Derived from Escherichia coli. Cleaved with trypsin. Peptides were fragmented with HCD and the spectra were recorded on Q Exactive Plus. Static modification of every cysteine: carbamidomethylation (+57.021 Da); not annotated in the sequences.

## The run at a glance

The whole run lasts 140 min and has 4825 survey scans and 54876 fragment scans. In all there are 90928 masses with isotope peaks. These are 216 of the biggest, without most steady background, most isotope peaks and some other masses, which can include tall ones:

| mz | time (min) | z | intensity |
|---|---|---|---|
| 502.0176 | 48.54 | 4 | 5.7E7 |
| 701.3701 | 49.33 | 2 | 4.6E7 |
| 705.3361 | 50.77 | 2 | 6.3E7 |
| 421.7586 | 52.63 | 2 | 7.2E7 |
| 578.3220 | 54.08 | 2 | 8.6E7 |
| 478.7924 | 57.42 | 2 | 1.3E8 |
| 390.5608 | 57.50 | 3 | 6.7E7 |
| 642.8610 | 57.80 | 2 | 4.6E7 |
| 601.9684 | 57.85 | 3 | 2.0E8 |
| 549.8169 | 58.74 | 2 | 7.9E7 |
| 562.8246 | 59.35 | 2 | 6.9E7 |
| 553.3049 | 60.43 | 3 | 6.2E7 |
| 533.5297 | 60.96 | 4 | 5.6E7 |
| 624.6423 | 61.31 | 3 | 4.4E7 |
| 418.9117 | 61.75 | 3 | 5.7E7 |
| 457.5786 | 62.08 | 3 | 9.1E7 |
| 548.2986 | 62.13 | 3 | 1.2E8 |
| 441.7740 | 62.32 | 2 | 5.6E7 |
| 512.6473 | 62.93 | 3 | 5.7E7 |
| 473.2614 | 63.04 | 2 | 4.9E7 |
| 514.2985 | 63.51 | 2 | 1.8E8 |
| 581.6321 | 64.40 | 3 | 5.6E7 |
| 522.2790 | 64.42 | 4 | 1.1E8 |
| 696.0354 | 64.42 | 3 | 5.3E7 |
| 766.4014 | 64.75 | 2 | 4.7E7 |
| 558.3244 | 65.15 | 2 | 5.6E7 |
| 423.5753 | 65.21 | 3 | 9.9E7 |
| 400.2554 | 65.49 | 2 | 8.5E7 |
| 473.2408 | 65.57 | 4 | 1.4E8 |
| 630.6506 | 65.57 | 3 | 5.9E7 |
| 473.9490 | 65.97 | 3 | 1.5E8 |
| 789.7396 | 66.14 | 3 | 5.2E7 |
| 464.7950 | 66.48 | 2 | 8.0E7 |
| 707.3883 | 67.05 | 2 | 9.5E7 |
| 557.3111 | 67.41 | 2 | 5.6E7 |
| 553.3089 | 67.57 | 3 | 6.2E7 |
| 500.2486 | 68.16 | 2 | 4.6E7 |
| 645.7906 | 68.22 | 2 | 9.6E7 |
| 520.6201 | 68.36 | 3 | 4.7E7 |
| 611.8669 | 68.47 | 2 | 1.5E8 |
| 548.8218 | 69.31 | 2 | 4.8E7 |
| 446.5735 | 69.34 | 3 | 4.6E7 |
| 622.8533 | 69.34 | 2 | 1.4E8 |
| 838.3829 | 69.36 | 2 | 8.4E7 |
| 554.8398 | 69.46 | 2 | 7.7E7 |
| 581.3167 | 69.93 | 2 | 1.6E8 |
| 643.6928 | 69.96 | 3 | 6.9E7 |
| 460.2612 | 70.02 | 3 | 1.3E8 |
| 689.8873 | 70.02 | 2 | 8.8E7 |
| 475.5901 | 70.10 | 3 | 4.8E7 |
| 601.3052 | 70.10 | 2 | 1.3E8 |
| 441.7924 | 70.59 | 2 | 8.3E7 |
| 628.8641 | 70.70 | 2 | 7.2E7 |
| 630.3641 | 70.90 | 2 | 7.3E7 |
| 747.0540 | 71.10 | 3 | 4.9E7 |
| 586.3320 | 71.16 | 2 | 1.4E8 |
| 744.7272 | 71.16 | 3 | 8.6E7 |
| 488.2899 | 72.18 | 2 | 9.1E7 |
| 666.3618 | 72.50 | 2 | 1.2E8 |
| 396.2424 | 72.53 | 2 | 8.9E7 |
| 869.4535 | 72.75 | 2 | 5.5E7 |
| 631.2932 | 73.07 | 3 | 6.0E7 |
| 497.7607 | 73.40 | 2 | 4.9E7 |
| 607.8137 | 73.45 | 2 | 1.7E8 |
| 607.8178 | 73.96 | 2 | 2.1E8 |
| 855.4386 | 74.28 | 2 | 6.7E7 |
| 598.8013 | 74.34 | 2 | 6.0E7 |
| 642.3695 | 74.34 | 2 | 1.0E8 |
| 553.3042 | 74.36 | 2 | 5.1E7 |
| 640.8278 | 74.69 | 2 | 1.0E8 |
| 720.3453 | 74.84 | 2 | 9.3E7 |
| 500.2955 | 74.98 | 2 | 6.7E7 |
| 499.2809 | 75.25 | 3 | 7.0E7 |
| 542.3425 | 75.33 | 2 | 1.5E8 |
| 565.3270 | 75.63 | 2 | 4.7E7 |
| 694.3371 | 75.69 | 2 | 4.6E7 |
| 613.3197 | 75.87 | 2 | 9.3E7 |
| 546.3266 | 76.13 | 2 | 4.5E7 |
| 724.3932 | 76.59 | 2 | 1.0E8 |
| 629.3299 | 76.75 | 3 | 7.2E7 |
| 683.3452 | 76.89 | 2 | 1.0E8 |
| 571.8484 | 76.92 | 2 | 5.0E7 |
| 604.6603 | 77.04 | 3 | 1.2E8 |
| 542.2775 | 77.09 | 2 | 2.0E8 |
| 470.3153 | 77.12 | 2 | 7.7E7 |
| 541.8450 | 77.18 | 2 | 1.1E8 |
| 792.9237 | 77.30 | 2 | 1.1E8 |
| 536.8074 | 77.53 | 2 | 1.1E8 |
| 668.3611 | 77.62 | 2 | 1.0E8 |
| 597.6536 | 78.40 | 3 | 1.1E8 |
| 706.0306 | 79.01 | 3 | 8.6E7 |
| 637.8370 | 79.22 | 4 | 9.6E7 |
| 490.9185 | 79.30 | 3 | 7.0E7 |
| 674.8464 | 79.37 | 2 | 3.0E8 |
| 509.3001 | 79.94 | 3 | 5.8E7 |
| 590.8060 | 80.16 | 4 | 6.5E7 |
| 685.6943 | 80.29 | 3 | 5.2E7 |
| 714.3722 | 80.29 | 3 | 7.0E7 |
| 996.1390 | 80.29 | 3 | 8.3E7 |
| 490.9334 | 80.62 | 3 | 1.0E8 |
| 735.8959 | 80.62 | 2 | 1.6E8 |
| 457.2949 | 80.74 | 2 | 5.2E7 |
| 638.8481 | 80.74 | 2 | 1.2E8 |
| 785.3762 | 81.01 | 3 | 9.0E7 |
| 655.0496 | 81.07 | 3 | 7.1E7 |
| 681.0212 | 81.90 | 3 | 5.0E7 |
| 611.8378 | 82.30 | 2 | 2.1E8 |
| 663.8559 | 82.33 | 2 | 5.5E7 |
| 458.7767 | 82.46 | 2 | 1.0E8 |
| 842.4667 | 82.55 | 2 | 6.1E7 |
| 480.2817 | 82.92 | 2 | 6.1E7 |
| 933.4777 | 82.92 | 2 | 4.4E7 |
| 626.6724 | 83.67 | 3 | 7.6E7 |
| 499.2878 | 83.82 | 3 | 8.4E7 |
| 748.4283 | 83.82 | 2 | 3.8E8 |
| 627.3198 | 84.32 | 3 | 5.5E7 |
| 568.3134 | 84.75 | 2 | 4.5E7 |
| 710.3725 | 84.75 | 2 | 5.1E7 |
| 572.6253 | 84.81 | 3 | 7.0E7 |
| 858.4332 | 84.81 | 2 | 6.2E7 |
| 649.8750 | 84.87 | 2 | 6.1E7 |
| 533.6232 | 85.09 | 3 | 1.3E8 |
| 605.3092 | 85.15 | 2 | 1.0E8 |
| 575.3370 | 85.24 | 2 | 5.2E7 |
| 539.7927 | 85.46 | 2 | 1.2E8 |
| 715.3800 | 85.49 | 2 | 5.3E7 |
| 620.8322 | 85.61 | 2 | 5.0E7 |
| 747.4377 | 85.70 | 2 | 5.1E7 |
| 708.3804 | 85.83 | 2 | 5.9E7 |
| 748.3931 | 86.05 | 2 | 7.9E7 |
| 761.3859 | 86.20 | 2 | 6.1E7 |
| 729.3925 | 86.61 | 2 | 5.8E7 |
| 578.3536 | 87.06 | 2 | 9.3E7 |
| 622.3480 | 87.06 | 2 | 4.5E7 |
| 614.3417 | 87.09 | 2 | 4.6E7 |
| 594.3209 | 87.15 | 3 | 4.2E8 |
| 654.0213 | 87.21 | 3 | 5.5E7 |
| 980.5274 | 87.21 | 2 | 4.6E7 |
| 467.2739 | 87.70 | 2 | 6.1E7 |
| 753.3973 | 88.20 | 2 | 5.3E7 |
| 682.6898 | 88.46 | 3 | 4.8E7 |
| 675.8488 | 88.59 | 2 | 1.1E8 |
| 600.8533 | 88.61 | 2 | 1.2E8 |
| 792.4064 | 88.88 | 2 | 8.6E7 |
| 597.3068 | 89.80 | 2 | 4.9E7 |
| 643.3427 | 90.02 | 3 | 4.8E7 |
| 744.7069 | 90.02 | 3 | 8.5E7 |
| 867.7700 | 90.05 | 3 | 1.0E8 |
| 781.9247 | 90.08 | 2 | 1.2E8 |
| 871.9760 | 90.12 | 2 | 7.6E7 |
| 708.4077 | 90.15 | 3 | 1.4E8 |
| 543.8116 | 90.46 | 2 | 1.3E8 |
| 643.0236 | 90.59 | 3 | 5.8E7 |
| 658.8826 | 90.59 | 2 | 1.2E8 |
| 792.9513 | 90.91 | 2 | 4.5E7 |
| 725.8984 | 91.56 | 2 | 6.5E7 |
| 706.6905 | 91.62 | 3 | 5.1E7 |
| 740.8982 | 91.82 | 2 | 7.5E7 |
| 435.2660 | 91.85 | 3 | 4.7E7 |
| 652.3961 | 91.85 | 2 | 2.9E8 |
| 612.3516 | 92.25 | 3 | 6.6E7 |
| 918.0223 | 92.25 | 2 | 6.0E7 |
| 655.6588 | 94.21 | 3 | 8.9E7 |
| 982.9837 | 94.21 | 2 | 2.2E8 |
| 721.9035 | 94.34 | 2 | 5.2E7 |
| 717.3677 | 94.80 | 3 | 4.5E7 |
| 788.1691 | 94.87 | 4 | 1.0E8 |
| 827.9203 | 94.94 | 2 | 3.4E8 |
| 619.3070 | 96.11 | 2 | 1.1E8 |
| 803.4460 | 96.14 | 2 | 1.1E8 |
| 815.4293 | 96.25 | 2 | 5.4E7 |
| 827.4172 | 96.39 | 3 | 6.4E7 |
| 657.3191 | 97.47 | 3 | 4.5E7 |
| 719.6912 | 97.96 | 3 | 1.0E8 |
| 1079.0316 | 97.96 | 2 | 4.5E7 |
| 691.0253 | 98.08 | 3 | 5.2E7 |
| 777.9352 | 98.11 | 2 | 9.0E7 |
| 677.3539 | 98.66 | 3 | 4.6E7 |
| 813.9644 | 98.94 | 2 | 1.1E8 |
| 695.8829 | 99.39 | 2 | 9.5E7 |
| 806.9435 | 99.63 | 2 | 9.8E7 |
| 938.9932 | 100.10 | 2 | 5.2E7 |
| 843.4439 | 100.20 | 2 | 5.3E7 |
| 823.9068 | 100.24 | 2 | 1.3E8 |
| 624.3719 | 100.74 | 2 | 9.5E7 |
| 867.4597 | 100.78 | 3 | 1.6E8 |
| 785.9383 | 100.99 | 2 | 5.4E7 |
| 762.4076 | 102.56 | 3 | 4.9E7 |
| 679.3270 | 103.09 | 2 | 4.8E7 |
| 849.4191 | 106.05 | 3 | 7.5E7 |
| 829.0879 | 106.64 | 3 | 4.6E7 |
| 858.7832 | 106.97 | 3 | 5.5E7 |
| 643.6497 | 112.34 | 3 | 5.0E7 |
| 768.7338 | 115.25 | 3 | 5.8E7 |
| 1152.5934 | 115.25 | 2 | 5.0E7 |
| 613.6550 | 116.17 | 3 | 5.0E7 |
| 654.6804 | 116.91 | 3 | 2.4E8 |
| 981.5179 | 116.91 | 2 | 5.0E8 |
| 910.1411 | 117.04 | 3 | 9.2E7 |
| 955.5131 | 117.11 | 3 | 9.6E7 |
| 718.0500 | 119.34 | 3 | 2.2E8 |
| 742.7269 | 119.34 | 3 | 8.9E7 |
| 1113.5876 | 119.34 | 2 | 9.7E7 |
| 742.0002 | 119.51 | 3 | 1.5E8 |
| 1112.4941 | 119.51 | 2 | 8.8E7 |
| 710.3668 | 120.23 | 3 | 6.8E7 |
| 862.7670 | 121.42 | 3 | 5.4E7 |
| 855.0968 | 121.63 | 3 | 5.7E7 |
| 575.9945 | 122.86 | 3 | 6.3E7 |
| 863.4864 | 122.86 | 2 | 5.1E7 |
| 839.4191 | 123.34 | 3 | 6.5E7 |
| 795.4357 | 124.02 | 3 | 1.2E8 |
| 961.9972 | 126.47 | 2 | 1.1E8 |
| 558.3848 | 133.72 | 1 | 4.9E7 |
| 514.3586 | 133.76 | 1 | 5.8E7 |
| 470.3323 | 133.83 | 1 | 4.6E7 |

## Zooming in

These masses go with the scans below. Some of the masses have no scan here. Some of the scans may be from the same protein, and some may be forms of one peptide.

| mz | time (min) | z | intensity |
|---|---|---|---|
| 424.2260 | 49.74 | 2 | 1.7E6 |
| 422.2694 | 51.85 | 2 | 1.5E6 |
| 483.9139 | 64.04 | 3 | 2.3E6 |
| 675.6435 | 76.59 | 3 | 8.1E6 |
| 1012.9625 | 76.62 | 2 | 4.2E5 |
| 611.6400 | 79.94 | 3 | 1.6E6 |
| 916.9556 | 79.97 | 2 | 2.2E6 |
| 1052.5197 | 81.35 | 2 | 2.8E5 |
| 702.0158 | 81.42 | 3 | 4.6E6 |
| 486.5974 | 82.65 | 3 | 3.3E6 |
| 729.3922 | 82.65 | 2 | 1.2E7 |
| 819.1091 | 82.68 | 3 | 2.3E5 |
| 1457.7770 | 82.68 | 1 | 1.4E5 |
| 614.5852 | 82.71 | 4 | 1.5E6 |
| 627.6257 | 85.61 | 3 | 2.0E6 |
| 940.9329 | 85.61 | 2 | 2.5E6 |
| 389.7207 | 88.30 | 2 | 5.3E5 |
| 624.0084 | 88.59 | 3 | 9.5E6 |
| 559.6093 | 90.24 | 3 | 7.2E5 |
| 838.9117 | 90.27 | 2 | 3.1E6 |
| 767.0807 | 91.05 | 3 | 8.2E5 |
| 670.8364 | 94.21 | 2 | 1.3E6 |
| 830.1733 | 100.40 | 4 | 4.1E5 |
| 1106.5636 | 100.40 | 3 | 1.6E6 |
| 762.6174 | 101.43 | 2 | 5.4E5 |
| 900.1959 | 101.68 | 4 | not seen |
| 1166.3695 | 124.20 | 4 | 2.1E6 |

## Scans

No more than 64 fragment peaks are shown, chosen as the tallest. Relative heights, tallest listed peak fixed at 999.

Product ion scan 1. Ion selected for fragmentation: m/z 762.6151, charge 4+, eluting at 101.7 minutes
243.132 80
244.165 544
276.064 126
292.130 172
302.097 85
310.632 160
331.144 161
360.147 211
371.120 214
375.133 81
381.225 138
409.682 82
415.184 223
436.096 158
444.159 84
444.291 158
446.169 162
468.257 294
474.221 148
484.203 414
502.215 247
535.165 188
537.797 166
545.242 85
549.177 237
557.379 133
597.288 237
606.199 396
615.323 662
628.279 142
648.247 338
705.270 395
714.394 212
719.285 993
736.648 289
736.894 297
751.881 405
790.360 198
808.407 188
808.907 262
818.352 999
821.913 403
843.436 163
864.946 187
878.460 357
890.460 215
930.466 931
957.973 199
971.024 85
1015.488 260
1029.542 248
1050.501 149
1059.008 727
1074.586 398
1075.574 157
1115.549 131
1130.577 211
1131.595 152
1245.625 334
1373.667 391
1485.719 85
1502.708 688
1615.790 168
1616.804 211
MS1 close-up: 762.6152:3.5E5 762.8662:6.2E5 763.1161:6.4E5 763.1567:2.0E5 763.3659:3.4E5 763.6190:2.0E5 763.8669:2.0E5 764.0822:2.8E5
Possible sequences:
#1 ICDCVAVISN(+0.98)GELIEQDTVSEVFSHPK (fairly high, 90%)
Peaks accounted for: 818.352 = b(7) | 719.285 = b(6) | 930.466 = y(8) | 1059.008 = y(19)++ | 1502.708 = y(13) | 615.323 = y(5) | 244.165 = y(2) | 1373.667 = y(12) | 648.247 = b(5) | 1245.625 = y(11) | 468.257 = y(4) | 808.907 = y(14)++ isotope | 1015.488 = y(18)++ | 1029.542 = y(9) | 549.177 = b(4) | 415.184 = int N(+0.98)GEL | 714.394 = y(6) | 1130.577 = y(10) | 1616.804 = y(14) isotope | 957.973 = y(17)++ | 790.360 = a(7) | 535.165 = int CDCV | 808.407 = y(14)++ | 864.946 = y(15)++ | 1615.790 = y(14) | 843.436 = y(7) | 446.169 = int DCVA | 331.144 = int CVA | 436.096 = int CDC | 1050.501 = y(19)-NH3++ | 381.225 = y(3) | 1115.549 = y(20)++ | 276.064 = int CD | 302.097 = int N(+0.98)GE | 375.133 = int DCV | 243.132 = int EL

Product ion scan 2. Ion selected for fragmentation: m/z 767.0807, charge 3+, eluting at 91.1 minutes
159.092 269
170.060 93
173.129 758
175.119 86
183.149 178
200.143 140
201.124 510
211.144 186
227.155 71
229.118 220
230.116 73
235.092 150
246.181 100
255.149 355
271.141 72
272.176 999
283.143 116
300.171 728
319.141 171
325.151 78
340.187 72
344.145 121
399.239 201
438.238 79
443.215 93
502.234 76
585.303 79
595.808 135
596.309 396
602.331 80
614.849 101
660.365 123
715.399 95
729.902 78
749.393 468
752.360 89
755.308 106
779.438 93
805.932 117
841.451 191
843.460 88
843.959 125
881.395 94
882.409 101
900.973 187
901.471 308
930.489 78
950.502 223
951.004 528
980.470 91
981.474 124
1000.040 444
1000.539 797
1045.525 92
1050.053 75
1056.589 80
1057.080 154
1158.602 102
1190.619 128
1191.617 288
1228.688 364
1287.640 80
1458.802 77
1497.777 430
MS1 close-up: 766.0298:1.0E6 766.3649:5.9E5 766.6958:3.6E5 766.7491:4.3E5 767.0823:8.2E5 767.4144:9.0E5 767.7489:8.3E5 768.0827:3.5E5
Possible sequences:
#1 TVFGNVALPLELDNTPKDEVK (high, 99%)
Peaks accounted for: 173.129 = a(2) | 201.124 = b(2) | 749.393 = y(13)++ | 1497.777 = y(13) | 841.451 = y(15)++ | 319.141 = int FGN | 344.145 = int DEV | 805.932 = y(14)++ | 1158.602 = y(10) | 246.181 = y(2) | 715.399 = y(6) | 1045.525 = y(9) | 1287.640 = y(11) | 930.489 = y(8) | 502.234 = b(5)-NH3 | 1050.053 = y(19)++ | 340.187 = int PLE | 271.141 = int GNV

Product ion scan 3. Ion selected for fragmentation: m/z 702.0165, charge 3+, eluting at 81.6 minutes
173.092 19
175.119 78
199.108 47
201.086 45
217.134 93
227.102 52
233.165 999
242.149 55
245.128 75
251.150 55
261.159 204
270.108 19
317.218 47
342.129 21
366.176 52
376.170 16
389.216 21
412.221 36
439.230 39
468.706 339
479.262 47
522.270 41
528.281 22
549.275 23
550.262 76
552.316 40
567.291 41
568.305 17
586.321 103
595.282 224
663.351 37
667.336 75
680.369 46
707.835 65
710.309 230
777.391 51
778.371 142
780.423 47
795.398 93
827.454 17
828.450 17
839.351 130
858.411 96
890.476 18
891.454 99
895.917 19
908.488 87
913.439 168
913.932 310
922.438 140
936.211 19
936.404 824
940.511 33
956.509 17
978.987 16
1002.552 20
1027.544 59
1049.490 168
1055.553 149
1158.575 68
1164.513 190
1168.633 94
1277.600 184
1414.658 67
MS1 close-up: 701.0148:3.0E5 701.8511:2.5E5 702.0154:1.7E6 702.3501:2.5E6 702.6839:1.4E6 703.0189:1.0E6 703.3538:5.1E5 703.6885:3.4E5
Possible sequences:
#1 FIQSTLHLDIPEDYQER (high, 99%)
Peaks accounted for: 233.165 = a(2) | 936.404 = y(7) | 468.706 = y(7)++ | 913.932 = y(15)-NH3++ | 710.309 = y(5) | 595.282 = y(4) | 261.159 = b(2) | 1164.513 = y(9) | 1277.600 = y(10) | 1049.490 = y(8) | 913.439 = y(15)-H2O++ | 1055.553 = b(9) | 922.438 = y(15)++ | 839.351 = y(6) | 858.411 = y(14)++ | 1168.633 = b(10) | 175.119 = y(1) | 1414.658 = y(11) | 707.835 = y(11)++ | 251.150 = int LH | 242.149 = int IQ | 227.102 = int PE | 366.176 = int HLD | 479.262 = int LHLD | 199.108 = int PE-CO | 439.230 = int STLH | 528.281 = b(9)++ | 342.129 = int PED | 389.216 = b(3) | 978.987 = y(16)++

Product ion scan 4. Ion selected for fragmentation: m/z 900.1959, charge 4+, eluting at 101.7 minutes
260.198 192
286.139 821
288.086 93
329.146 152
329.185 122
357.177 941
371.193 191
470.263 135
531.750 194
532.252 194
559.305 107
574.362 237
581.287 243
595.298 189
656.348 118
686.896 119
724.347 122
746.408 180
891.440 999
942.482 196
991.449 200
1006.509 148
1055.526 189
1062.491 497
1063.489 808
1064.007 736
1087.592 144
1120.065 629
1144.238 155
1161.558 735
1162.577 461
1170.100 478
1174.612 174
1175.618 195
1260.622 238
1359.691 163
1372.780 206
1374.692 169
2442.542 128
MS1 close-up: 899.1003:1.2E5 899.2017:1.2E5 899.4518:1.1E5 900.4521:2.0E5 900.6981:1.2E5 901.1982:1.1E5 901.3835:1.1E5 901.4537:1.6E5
Possible sequences:
#1 AVDAINAGQEAVVVLDQTPFYAESGGQVGDKGELK + a sodium ion in place of a proton (+21.982 Da) (site open) (low, 40%)
Peaks accounted for: 891.440 = y(17)++ | 357.177 = b(4) | 286.139 = b(3) | 1161.558 = b(12) | 1120.065 = y(21)++ | 1062.491 = b(11) | 1260.622 = b(13) | 574.362 = y(5) | 991.449 = b(10) | 1175.618 = y(12) isotope | 260.198 = y(2) | 746.408 = y(7) | 1174.612 = y(12) | 1374.692 = y(14) | 1359.691 = b(14) | 1087.592 = y(11) | 470.263 = b(5) | 329.185 = a(4)

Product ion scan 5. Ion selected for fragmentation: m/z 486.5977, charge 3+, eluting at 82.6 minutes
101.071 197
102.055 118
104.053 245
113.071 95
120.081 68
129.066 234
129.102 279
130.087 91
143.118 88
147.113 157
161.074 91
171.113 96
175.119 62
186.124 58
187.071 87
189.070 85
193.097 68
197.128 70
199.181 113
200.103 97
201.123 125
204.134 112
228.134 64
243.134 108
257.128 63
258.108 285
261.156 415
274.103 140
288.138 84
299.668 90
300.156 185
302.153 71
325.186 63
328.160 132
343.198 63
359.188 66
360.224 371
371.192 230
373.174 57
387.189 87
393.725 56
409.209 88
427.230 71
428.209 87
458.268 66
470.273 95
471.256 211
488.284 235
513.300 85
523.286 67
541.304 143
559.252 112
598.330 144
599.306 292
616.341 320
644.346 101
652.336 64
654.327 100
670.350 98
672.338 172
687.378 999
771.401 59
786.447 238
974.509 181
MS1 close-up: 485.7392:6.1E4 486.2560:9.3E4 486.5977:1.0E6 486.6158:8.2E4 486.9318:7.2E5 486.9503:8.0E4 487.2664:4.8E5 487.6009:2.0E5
Possible sequences:
#1 AGELIGMVAQQVGGK (high, 99%)
Peaks accounted for: 687.378 = y(7) | 261.156 = y(3) | 360.224 = y(4) | 616.341 = y(6) | 258.108 = b(3) | 129.102 = y(1)-H2O | 104.053 = Imm-M | 786.447 = y(8) | 488.284 = y(5) | 129.066 = b(2) | 371.192 = b(4) | 471.256 = y(5)-NH3 | 101.071 = a(2) | 300.156 = int GEL | 974.509 = y(10) | 672.338 = b(7) | 147.113 = y(1) | 328.160 = int AQQ | 102.055 = Imm-E | 204.134 = y(2) | 243.134 = int EL | 644.346 = a(7) | 654.327 = b(7)-H2O | 670.350 = y(7)-NH3 | 200.103 = int AQ | 171.113 = int IG | 130.087 = y(1)-NH3 | 161.074 = int GM-CO | 143.118 = int IG-CO | 187.071 = int GE | 189.070 = int GM | 288.138 = int GMV | 427.230 = int VAQQ | 302.153 = int IGM | 523.286 = b(6)-H2O | 228.134 = int QV | 343.198 = y(4)-NH3 | 771.401 = b(8) | 186.124 = y(2)-H2O | 393.725 = y(8)++

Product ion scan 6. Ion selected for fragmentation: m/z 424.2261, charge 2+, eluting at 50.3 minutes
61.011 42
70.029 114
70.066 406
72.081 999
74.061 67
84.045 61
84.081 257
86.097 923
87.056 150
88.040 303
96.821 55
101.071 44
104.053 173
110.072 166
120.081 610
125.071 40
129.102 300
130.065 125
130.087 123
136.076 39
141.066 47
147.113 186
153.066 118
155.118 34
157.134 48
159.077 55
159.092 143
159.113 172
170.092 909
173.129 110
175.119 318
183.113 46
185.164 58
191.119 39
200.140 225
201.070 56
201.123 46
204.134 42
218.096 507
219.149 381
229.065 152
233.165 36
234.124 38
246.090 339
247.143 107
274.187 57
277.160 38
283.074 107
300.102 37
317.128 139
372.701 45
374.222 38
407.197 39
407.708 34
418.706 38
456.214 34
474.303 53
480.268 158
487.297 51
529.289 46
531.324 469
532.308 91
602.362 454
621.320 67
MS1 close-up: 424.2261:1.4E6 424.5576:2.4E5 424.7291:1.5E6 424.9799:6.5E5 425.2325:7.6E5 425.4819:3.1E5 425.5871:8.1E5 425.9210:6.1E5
Possible sequences:
#1 NMAGSLVR (high, 99%)
Peaks accounted for: 72.081 = Imm-V | 86.097 = Imm-L/I | 218.096 = a(2) | 531.324 = y(5) | 602.362 = y(6) | 246.090 = b(2) | 175.119 = y(1) | 104.053 = Imm-M | 229.065 = b(2)-NH3 | 87.056 = a(1) | 317.128 = b(3) | 173.129 = int SL-CO | 274.187 = y(2) | 474.303 = y(4) | 183.113 = int SL-H2O | 201.123 = int SL | 300.102 = b(3)-NH3

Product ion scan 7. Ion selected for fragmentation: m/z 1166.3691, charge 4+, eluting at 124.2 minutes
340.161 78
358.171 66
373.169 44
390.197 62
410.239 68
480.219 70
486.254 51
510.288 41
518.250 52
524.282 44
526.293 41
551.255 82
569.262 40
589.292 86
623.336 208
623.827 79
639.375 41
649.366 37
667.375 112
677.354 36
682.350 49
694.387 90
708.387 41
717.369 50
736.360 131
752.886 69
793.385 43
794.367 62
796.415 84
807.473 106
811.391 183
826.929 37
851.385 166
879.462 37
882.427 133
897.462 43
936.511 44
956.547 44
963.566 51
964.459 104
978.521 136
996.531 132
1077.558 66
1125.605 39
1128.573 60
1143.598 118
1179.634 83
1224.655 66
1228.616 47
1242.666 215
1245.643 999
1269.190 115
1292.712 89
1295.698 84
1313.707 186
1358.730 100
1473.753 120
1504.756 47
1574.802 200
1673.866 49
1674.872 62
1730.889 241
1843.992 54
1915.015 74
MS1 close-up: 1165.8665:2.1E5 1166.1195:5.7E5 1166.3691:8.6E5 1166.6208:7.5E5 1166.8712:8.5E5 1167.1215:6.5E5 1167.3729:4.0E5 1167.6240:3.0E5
Possible sequences: not identified

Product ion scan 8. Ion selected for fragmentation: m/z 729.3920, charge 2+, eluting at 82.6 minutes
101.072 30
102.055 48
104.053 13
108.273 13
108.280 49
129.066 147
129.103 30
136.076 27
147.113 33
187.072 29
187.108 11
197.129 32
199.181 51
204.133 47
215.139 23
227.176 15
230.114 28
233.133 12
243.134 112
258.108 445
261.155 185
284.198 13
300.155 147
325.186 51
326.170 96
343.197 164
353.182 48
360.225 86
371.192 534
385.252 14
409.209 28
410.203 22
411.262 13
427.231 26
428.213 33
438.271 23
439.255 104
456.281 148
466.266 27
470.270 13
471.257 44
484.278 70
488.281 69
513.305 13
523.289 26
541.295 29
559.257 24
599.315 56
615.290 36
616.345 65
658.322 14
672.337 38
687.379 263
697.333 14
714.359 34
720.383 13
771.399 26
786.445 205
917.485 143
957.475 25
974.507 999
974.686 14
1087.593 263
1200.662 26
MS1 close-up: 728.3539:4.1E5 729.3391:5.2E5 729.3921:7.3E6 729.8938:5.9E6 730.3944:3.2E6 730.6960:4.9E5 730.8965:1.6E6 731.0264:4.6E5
Same neutral mass as scan 5, in a different charge state and at about the same time. The peaks in common include that scan's y(2), y(3), y(4), y(5), y(6), y(7), y(8) and y(10).
Possible sequences:
#1 AGELIGMVAQQVGGK (high, 99%)
Peaks accounted for: 974.507 = y(10) | 371.192 = b(4) | 258.108 = b(3) | 1087.593 = y(11) | 687.379 = y(7) | 786.445 = y(8) | 261.155 = y(3) | 343.197 = y(4)-NH3 | 456.281 = a(5) | 129.066 = b(2) | 300.155 = int GEL | 917.485 = y(9) | 243.134 = int EL | 360.225 = y(4) | 484.278 = b(5) | 488.281 = y(5) | 616.345 = y(6) | 599.315 = y(6)-NH3 | 199.181 = int LI-CO | 102.055 = Imm-E | 353.182 = b(4)-H2O | 204.133 = y(2) | 471.257 = y(5)-NH3 | 672.337 = b(7) | 147.113 = y(1) | 101.072 = a(2) | 129.103 = y(1)-H2O | 187.072 = int GE | 541.295 = b(6) | 230.114 = a(3) | 466.266 = b(5)-H2O | 771.399 = b(8) | 1200.662 = y(12) | 427.231 = int VAQQ | 523.289 = b(6)-H2O | 957.475 = y(10)-NH3 | 215.139 = int EL-CO | 227.176 = int LI | 104.053 = Imm-M | 284.198 = int LIG | 513.305 = a(6) | 720.383 = parent-H2O++ | 187.108 = y(2)-NH3

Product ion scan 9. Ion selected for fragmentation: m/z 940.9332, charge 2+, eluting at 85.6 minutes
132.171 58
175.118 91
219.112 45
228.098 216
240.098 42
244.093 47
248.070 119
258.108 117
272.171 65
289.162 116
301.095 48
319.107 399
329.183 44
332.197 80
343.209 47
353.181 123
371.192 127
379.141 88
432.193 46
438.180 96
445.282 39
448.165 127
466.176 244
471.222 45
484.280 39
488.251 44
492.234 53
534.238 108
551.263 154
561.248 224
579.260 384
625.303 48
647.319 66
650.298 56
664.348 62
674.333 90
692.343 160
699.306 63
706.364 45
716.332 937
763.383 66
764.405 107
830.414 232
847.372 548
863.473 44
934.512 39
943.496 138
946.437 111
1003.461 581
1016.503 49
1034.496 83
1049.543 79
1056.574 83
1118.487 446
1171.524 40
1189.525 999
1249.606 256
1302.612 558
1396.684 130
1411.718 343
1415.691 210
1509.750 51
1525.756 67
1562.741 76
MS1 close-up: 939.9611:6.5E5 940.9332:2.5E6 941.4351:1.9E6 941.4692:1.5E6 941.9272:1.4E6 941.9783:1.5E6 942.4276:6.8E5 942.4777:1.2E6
Possible sequences:
#1 SCAFLIADGVMPSNENR (high, 99%)
Peaks accounted for: 1189.525 = y(11) | 716.332 = y(6) | 1003.461 = y(9) | 1302.612 = y(12) | 847.372 = y(7) | 1118.487 = y(10) | 319.107 = b(3) | 579.260 = b(5) | 466.176 = b(4) | 561.248 = b(5)-H2O | 1415.691 = y(13) | 692.343 = b(6) | 551.263 = a(5) | 448.165 = b(4)-H2O | 248.070 = b(2) | 289.162 = y(2) | 946.437 = y(8) | 438.180 = a(4) | 175.118 = y(1) | 674.333 = b(6)-H2O | 379.141 = int CAF | 1034.496 = b(10) | 332.197 = int AFL | 763.383 = b(7) | 699.306 = y(6)-NH3 | 664.348 = a(6) | 301.095 = b(3)-H2O | 219.112 = int AF | 1171.524 = y(11)-H2O | 445.282 = int AFLI
Probably co-isolated: ADGINPEELLGNSSAAAPR/2 at m/z 941.47, with 244.093 = b(3) | 272.171 = y(2) | 343.209 = y(3) | 471.222 = b(5) | 830.414 = y(9) | 943.496 = y(10) | 1056.574 = y(11) | 1411.718 = y(14) | 1525.756 = y(15)

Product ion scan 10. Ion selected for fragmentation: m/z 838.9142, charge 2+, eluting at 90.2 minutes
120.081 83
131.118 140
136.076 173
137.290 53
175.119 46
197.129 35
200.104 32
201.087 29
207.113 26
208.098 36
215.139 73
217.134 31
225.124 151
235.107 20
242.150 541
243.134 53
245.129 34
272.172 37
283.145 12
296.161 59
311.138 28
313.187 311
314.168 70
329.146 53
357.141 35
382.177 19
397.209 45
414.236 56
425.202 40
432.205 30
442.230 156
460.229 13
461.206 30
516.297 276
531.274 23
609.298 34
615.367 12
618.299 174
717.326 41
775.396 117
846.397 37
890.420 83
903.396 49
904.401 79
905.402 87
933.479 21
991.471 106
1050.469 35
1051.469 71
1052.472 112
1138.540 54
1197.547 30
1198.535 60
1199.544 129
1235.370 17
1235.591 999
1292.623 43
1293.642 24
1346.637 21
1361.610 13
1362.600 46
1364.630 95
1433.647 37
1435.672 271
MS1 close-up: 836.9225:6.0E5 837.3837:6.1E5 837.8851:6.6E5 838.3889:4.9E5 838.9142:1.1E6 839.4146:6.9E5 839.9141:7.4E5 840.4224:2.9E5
Possible sequences:
#1 LQAEPFTDCVPMLR (high, 99%)
Peaks accounted for: 1235.591 = y(10) | 242.150 = b(2) | 313.187 = b(3) | 516.297 = y(4) | 1435.672 = y(12) | 618.299 = y(10)++ | 442.230 = b(4) | 225.124 = b(2)-NH3 | 775.396 = y(6) | 991.471 = y(8) | 1364.630 = y(11) | 120.081 = Imm-F | 890.420 = y(7) | 296.161 = b(3)-NH3 | 414.236 = a(4) | 1138.540 = y(9) | 329.146 = int QAE | 175.119 = y(1) | 425.202 = b(4)-NH3 | 197.129 = int VP | 245.129 = int PF | 609.298 = y(10)-H2O++ | 200.104 = int QA | 217.134 = int PF-CO | 461.206 = int PFTD | 201.087 = int AE | 311.138 = int QAE-H2O | 615.367 = y(5)
Probably co-isolated: EIAYFFGEGEVCPR/2 at m/z 837.38, with 243.134 = b(2) | 272.172 = y(2) | 432.205 = y(3) | 531.274 = y(4) | 903.396 = y(8) | 1050.469 = y(9)

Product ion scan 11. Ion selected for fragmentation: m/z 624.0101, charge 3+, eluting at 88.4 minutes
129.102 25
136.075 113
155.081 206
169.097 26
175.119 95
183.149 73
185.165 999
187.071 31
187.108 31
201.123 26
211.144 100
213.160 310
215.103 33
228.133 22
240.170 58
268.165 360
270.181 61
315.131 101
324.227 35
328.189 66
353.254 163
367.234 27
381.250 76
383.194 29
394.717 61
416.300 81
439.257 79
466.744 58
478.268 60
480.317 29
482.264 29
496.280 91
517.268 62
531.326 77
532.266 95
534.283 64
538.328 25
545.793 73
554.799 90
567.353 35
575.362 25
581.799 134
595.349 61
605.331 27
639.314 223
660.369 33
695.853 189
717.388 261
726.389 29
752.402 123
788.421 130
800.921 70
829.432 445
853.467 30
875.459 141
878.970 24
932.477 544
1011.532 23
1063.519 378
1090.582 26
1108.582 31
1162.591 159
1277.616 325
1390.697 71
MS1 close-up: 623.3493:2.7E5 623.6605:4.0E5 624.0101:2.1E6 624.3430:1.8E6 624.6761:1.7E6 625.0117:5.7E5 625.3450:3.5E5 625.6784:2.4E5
Possible sequences:
#1 LVGPLIDVMGSAGEDLKR (high, 99%)
Peaks accounted for: 185.165 = a(2) | 932.477 = y(9) | 829.432 = y(16)++ | 1063.519 = y(10) | 268.165 = int GPL | 1277.616 = y(12) | 213.160 = b(2) | 717.388 = y(6) | 639.314 = y(12)++ | 155.081 = int GP | 695.853 = y(13)++ | 1162.591 = y(11) | 875.459 = y(8) | 581.799 = y(11)++ | 788.421 = y(7) | 752.402 = y(14)++ | 211.144 = int PL | 532.266 = y(10)++ | 175.119 = y(1) | 416.300 = y(3) | 439.257 = int PLID | 531.326 = y(4) | 381.250 = int GPLI | 183.149 = int PL-CO | 1390.697 = y(13) | 800.921 = y(15)++ | 328.189 = int IDV | 534.283 = y(15)+++ | 270.181 = b(3) | 394.717 = y(7)++ | 466.744 = y(9)++ | 324.227 = int PLI | 660.369 = y(5) | 215.103 = int DV | 187.108 = int DV-CO | 480.317 = b(5) | 367.234 = b(4) | 538.328 = int PLIDV | 878.970 = y(17)++
Probably co-isolated: GEQVLAYPGTTLYSLEK/3 at m/z 623.66, with 187.071 = b(2) | 315.131 = b(3) | 853.467 = y(7) | 1011.532 = y(9) | 1108.582 = y(10)

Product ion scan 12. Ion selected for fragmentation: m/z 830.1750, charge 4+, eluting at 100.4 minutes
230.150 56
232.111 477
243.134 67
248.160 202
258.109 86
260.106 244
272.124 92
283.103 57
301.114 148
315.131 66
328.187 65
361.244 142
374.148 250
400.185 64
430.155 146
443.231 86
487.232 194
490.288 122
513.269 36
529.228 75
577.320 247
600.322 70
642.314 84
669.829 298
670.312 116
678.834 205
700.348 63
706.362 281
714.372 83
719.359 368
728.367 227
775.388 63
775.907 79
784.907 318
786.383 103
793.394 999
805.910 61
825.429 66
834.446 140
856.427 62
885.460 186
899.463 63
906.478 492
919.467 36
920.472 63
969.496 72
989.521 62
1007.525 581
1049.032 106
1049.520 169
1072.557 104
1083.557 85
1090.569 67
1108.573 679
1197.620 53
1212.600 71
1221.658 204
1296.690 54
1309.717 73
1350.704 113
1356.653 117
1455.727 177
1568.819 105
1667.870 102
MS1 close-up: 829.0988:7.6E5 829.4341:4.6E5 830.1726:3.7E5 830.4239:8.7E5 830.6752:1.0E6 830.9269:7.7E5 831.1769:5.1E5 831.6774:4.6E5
Possible sequences:
#1 CVNLLERPTEGSVLVDGQELTTLSESELTK (high, 99%)
Peaks accounted for: 793.394 = y(7) | 1108.573 = y(10) | 1007.525 = y(9) | 906.478 = y(8) | 232.111 = a(2) | 719.359 = b(13)-H2O++ | 784.907 = b(14)++ | 669.829 = b(12)-H2O++ | 706.362 = y(6) | 374.148 = b(3) | 577.320 = y(5) | 260.106 = b(2) | 728.367 = b(13)++ | 678.834 = b(12)++ | 1221.658 = y(11) | 248.160 = y(2) | 487.232 = b(4) | 885.460 = b(7) | 1455.727 = b(13) | 301.114 = int DGQ | 430.155 = int DGQE | 361.244 = y(3) | 834.446 = b(15)++ | 490.288 = y(4) | 1356.653 = b(12) | 670.312 = b(12)-NH3++ | 1350.704 = y(12) | 1049.032 = b(19)++ | 1568.819 = b(14) | 1667.870 = b(15) | 272.124 = int VDG | 443.231 = b(7)++ | 258.109 = int QE | 1083.557 = b(9) | 775.907 = b(14)-H2O++ | 1212.600 = b(10) | 600.322 = b(5) | 1090.569 = y(10)-H2O | 243.134 = int LE | 315.131 = int GQE | 825.429 = b(15)-H2O++ | 328.187 = int LVD | 400.185 = int VDGQ | 920.472 = b(17)++ | 775.388 = y(7)-H2O | 989.521 = y(9)-H2O | 230.150 = y(2)-H2O

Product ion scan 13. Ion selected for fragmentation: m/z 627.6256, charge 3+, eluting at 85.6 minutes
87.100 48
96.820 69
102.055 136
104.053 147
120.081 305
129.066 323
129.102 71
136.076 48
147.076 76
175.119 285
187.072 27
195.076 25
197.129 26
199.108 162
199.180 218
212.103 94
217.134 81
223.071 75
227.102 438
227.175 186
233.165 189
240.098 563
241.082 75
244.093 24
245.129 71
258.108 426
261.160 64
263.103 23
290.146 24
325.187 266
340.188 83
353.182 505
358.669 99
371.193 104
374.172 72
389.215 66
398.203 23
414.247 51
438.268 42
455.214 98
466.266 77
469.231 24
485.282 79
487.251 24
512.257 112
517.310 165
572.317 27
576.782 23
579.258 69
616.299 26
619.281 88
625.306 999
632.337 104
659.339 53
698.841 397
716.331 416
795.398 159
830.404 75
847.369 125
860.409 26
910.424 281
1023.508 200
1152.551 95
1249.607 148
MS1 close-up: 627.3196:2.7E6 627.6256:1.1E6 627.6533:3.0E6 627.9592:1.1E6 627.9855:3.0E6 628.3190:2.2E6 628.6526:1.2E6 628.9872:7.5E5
Same neutral mass as scan 9, at another charge and at about the same time. The peaks in common include scan 9's b(5), y(1), y(6) and y(7).
Possible sequences:
#1 SCAFLIADGVMPSNENR (fairly high, 90%)
Peaks accounted for: 716.331 = y(6) | 120.081 = Imm-F | 175.119 = y(1) | 104.053 = Imm-M | 102.055 = Imm-E | 847.369 = y(7) | 358.669 = y(6)++ | 619.281 = y(5) | 579.258 = b(5)
Probably co-isolated: EQIIFPEIDYDKVDR/3 at m/z 627.32, with 258.108 = b(2) | 290.146 = y(2) | 371.193 = b(3) | 389.215 = y(3) | 517.310 = y(4) | 632.337 = y(5) | 795.398 = y(6) | 910.424 = y(7) | 1023.508 = y(8) | 1152.551 = y(9) | 1249.607 = y(10)

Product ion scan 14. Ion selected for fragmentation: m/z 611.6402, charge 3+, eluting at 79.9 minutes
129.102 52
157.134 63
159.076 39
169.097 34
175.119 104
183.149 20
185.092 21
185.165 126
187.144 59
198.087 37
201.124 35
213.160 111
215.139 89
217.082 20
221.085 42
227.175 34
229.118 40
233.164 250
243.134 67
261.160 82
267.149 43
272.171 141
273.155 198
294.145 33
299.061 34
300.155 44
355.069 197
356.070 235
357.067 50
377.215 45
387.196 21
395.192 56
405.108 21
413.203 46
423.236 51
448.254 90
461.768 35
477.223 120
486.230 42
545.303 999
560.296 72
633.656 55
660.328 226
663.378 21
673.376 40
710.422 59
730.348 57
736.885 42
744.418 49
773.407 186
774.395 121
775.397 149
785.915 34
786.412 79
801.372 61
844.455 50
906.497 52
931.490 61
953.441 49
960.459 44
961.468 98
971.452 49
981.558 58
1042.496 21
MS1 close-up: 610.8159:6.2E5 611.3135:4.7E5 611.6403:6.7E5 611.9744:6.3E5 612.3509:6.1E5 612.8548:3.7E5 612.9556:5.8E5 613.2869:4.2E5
Possible sequences:
#1 VLLCDEATSALDPATTR (high, 99%)
Peaks accounted for: 545.303 = y(5) | 660.328 = y(6) | 273.155 = y(5)++ | 773.407 = y(7) | 185.165 = a(2) | 213.160 = b(2) | 175.119 = y(1) | 448.254 = y(4) | 801.372 = b(7) | 931.490 = y(9) | 730.348 = b(6) | 844.455 = y(8) | 971.452 = b(9)-H2O | 377.215 = y(3) | 300.155 = int ALD | 229.118 = int LD | 159.076 = int SA | 201.124 = int LD-CO | 227.175 = int LL | 169.097 = int PA | 1042.496 = b(10)-H2O | 405.108 = int CDE

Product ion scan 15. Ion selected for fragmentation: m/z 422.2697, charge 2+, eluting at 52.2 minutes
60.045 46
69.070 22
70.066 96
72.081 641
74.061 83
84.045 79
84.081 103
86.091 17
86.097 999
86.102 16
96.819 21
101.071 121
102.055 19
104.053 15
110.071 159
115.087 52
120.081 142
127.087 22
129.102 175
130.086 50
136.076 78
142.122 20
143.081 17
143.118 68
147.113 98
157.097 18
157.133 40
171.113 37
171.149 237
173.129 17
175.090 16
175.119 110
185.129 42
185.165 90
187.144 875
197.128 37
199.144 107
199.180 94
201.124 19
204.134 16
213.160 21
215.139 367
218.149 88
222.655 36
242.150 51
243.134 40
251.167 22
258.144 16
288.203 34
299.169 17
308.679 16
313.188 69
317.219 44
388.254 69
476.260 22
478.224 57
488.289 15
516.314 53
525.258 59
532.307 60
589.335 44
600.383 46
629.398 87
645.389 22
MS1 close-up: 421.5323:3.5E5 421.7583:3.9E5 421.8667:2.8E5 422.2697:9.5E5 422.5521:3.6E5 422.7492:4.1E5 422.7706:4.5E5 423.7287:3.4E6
Possible sequences:
#1 TLIQAVAK (high, 99%)
Peaks accounted for: 86.097 = Imm-L/I | 187.144 = a(2) | 72.081 = Imm-V | 215.139 = b(2) | 129.102 = y(1)-H2O | 101.071 = Imm-Q | 84.081 = Imm-K-NH3 | 147.113 = y(1) | 218.149 = y(2) | 629.398 = y(6) | 74.061 = a(1) | 84.045 = Imm-Q-NH3 | 313.188 = int IQA | 388.254 = y(4) | 143.118 = int AV-CO | 516.314 = y(5) | 242.150 = int IQ | 130.086 = y(1)-NH3 | 317.219 = y(3) | 171.113 = int AV | 197.128 = b(2)-H2O | 201.124 = y(2)-NH3 | 299.169 = int QAV

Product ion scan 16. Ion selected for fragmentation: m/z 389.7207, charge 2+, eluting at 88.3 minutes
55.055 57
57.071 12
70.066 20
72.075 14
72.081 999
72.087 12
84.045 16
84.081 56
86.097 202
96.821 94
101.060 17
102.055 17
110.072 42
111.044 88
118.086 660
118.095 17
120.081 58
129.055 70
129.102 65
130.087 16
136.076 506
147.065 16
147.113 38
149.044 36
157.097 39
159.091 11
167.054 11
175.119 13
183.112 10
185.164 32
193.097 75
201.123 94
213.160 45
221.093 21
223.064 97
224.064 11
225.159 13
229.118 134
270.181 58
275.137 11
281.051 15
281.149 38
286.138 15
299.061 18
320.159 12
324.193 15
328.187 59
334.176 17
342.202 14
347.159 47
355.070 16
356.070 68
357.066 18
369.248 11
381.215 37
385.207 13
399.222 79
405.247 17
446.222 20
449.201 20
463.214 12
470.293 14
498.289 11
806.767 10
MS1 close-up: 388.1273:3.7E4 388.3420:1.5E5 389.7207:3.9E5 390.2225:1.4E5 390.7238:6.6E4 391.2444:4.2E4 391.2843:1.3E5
Possible sequences:
#1 VEVLGYV (medium, 80%)
Peaks accounted for: 72.081 = Imm-V | 118.086 = y(1) | 136.076 = Imm-Y | 86.097 = Imm-L/I | 229.118 = b(2) | 201.123 = a(2) | 399.222 = int EVLG | 193.097 = int GY-CO | 328.187 = b(3) | 270.181 = int VLG | 213.160 = int VL | 281.149 = y(2) | 185.164 = int VL-CO | 221.093 = int GY | 334.176 = int LGY | 102.055 = Imm-E | 84.045 = Imm-E-H2O | 324.193 = int EVL-H2O | 470.293 = a(5) | 342.202 = int EVL | 320.159 = y(3)-H2O | 498.289 = b(5)

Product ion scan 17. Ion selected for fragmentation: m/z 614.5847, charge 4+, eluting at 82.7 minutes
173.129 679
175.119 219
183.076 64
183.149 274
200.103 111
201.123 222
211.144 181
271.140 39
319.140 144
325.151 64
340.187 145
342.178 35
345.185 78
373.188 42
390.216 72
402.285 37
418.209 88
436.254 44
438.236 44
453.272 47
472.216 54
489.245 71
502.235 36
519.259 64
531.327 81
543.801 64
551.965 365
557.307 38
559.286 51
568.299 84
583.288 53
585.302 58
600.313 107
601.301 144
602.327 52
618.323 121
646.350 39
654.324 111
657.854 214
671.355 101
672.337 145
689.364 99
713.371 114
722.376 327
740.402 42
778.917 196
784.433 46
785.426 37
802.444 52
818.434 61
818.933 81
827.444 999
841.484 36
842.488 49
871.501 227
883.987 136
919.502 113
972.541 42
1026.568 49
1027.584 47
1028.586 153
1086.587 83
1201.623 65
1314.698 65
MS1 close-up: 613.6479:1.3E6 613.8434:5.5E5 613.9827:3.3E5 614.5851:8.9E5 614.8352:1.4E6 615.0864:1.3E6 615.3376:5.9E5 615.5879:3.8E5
Relative to scan 2, this peptide measures about 156.09 Da heavier. Shared peaks include that scan's b(2). Shifted by that mass, divided by the ion's charge: scan 2's y(6) to 871.501 (y(7) here), y(8) to 1086.587 (y(9) here), y(9) to 1201.623 (y(10) here), y(10) to 1314.698 (y(11) here), y(13)++ to 827.444 (y(14)++ here).
Possible sequences:
#1 TVFGNVALPLELDNTPKDEVKR (high, 99%)
Peaks accounted for: 827.444 = y(14)++ | 173.129 = a(2) | 551.965 = y(14)+++ | 722.376 = y(12)++ | 183.149 = int LP-CO | 871.501 = y(7) | 201.123 = b(2) | 175.119 = y(1) | 657.854 = y(11)++ | 778.917 = y(13)++ | 211.144 = int LP | 672.337 = b(7)-NH3 | 340.187 = int PLE | 319.140 = int FGN | 883.987 = y(15)++ | 618.323 = b(6) | 713.371 = y(12)-H2O++ | 919.502 = y(16)++ | 600.313 = b(6)-H2O | 671.355 = b(7)-H2O | 689.364 = b(7) | 418.209 = int VFGN | 568.299 = int PLELD | 1086.587 = y(9) | 531.327 = y(4) | 818.933 = y(14)-NH3++ | 1201.623 = y(10) | 1314.698 = y(11) | 519.259 = b(5) | 543.801 = y(9)++ | 818.434 = y(14)-H2O++ | 802.444 = b(8) | 453.272 = int LPLE | 784.433 = b(8)-H2O | 436.254 = y(7)++ | 972.541 = y(8) | 271.140 = int GNV | 646.350 = y(5) | 402.285 = y(3) | 785.426 = y(21)+++ | 502.235 = b(5)-NH3 | 342.178 = int GNVA

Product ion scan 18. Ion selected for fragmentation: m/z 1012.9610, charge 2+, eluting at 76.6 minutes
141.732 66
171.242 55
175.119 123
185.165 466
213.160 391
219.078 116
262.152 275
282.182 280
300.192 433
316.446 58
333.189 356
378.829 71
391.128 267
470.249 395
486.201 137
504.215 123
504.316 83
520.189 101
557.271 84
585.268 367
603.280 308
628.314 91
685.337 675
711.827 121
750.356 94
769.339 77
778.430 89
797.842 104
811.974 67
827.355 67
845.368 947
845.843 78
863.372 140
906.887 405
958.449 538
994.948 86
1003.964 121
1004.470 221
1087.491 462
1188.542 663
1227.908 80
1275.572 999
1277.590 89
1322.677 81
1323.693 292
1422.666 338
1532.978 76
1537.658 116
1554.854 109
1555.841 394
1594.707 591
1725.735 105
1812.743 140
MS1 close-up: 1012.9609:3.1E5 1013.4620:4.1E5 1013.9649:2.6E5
Possible sequences:
#1 VLSMGDFSTELCGGTHASR (high, 99%)
Peaks accounted for: 1275.572 = y(12) | 845.368 = y(8) | 685.337 = y(7) | 1188.542 = y(11) | 1594.707 = y(15) | 958.449 = y(9) | 185.165 = a(2) | 1087.491 = y(10) | 300.192 = b(3) | 906.887 = y(17)++ | 470.249 = y(4) | 213.160 = b(2) | 585.268 = b(6)-H2O | 333.189 = y(3) | 1422.666 = y(13) | 603.280 = b(6) | 282.182 = b(3)-H2O | 262.152 = y(2) | 391.128 = int SMGD | 1004.470 = parent-H2O++ isotope | 1812.743 = y(17) | 863.372 = y(16)++ | 175.119 = y(1) | 504.215 = int TELC | 711.827 = y(13)++ | 1003.964 = parent-H2O++ | 219.078 = int SM | 1537.658 = y(14) | 1725.735 = y(16) | 797.842 = y(15)++ | 750.356 = b(7) | 628.314 = y(6) | 769.339 = y(14)++ | 827.355 = y(8)-H2O

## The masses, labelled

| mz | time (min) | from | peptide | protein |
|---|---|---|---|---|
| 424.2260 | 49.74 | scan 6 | NMAGSLVR | rplQ |
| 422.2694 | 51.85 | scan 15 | TLIQAVAK | alaS |
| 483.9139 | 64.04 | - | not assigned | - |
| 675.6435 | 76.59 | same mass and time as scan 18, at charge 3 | VLSMGDFSTELCGGTHASR | alaS |
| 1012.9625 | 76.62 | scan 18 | VLSMGDFSTELCGGTHASR | alaS |
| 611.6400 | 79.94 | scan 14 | VLLCDEATSALDPATTR | metN |
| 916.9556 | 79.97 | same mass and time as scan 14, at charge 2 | VLLCDEATSALDPATTR | metN |
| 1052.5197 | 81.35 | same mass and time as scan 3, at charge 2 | FIQSTLHLDIPEDYQER | metN |
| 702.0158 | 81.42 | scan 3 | FIQSTLHLDIPEDYQER | metN |
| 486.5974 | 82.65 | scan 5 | AGELIGMVAQQVGGK | alaS |
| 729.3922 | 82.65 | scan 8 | AGELIGMVAQQVGGK | alaS |
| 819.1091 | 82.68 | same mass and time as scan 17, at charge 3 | TVFGNVALPLELDNTPKDEVKR | metN |
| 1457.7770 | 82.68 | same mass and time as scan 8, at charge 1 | AGELIGMVAQQVGGK | alaS |
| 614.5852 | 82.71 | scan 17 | TVFGNVALPLELDNTPKDEVKR | metN |
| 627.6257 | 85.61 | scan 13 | SCAFLIADGVMPSNENR | alaS |
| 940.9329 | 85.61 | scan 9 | SCAFLIADGVMPSNENR | alaS |
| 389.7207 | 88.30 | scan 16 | VEVLGYV (uncertain) | metN, if the peptide is right |
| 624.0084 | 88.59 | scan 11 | LVGPLIDVMGSAGEDLKR | alaS |
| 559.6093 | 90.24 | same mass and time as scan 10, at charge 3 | LQAEPFTDCVPMLR | metN |
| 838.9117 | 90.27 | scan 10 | LQAEPFTDCVPMLR | metN |
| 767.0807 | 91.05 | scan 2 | TVFGNVALPLELDNTPKDEVK | metN |
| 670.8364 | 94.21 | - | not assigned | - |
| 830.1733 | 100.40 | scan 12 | CVNLLERPTEGSVLVDGQELTTLSESELTK | metN |
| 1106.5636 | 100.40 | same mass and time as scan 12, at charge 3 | CVNLLERPTEGSVLVDGQELTTLSESELTK | metN |
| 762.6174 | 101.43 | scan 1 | ICDCVAVISN(+0.98)GELIEQDTVSEVFSHPK | metN |
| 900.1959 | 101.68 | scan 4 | AVDAINAGQEAVVVLDQTPFYAESGGQVGDKGELK + a sodium ion in place of a proton (+21.982 Da) (site open) (only a guess) | alaS, if the peptide is right |
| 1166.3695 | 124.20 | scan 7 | not assigned | - |

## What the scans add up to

- Scans 1, 2, 3, 10, 12, 14 and 17: 7 peptides of Methionine import ATP-binding protein MetN (metN, P30750). These scans cover residues 50-79, 98-119, 161-177, 207-233 and 240-270 of its 343 residues. Scan 16 may belong here too.
- Scans 5, 8, 9, 11, 13, 15 and 18: 5 peptides of Alanine--tRNA ligase (alaS, P00957). These scans cover residues 262-269, 290-306, 334-351, 655-673 and 828-842 of its 876 residues. Scan 4 may belong here too.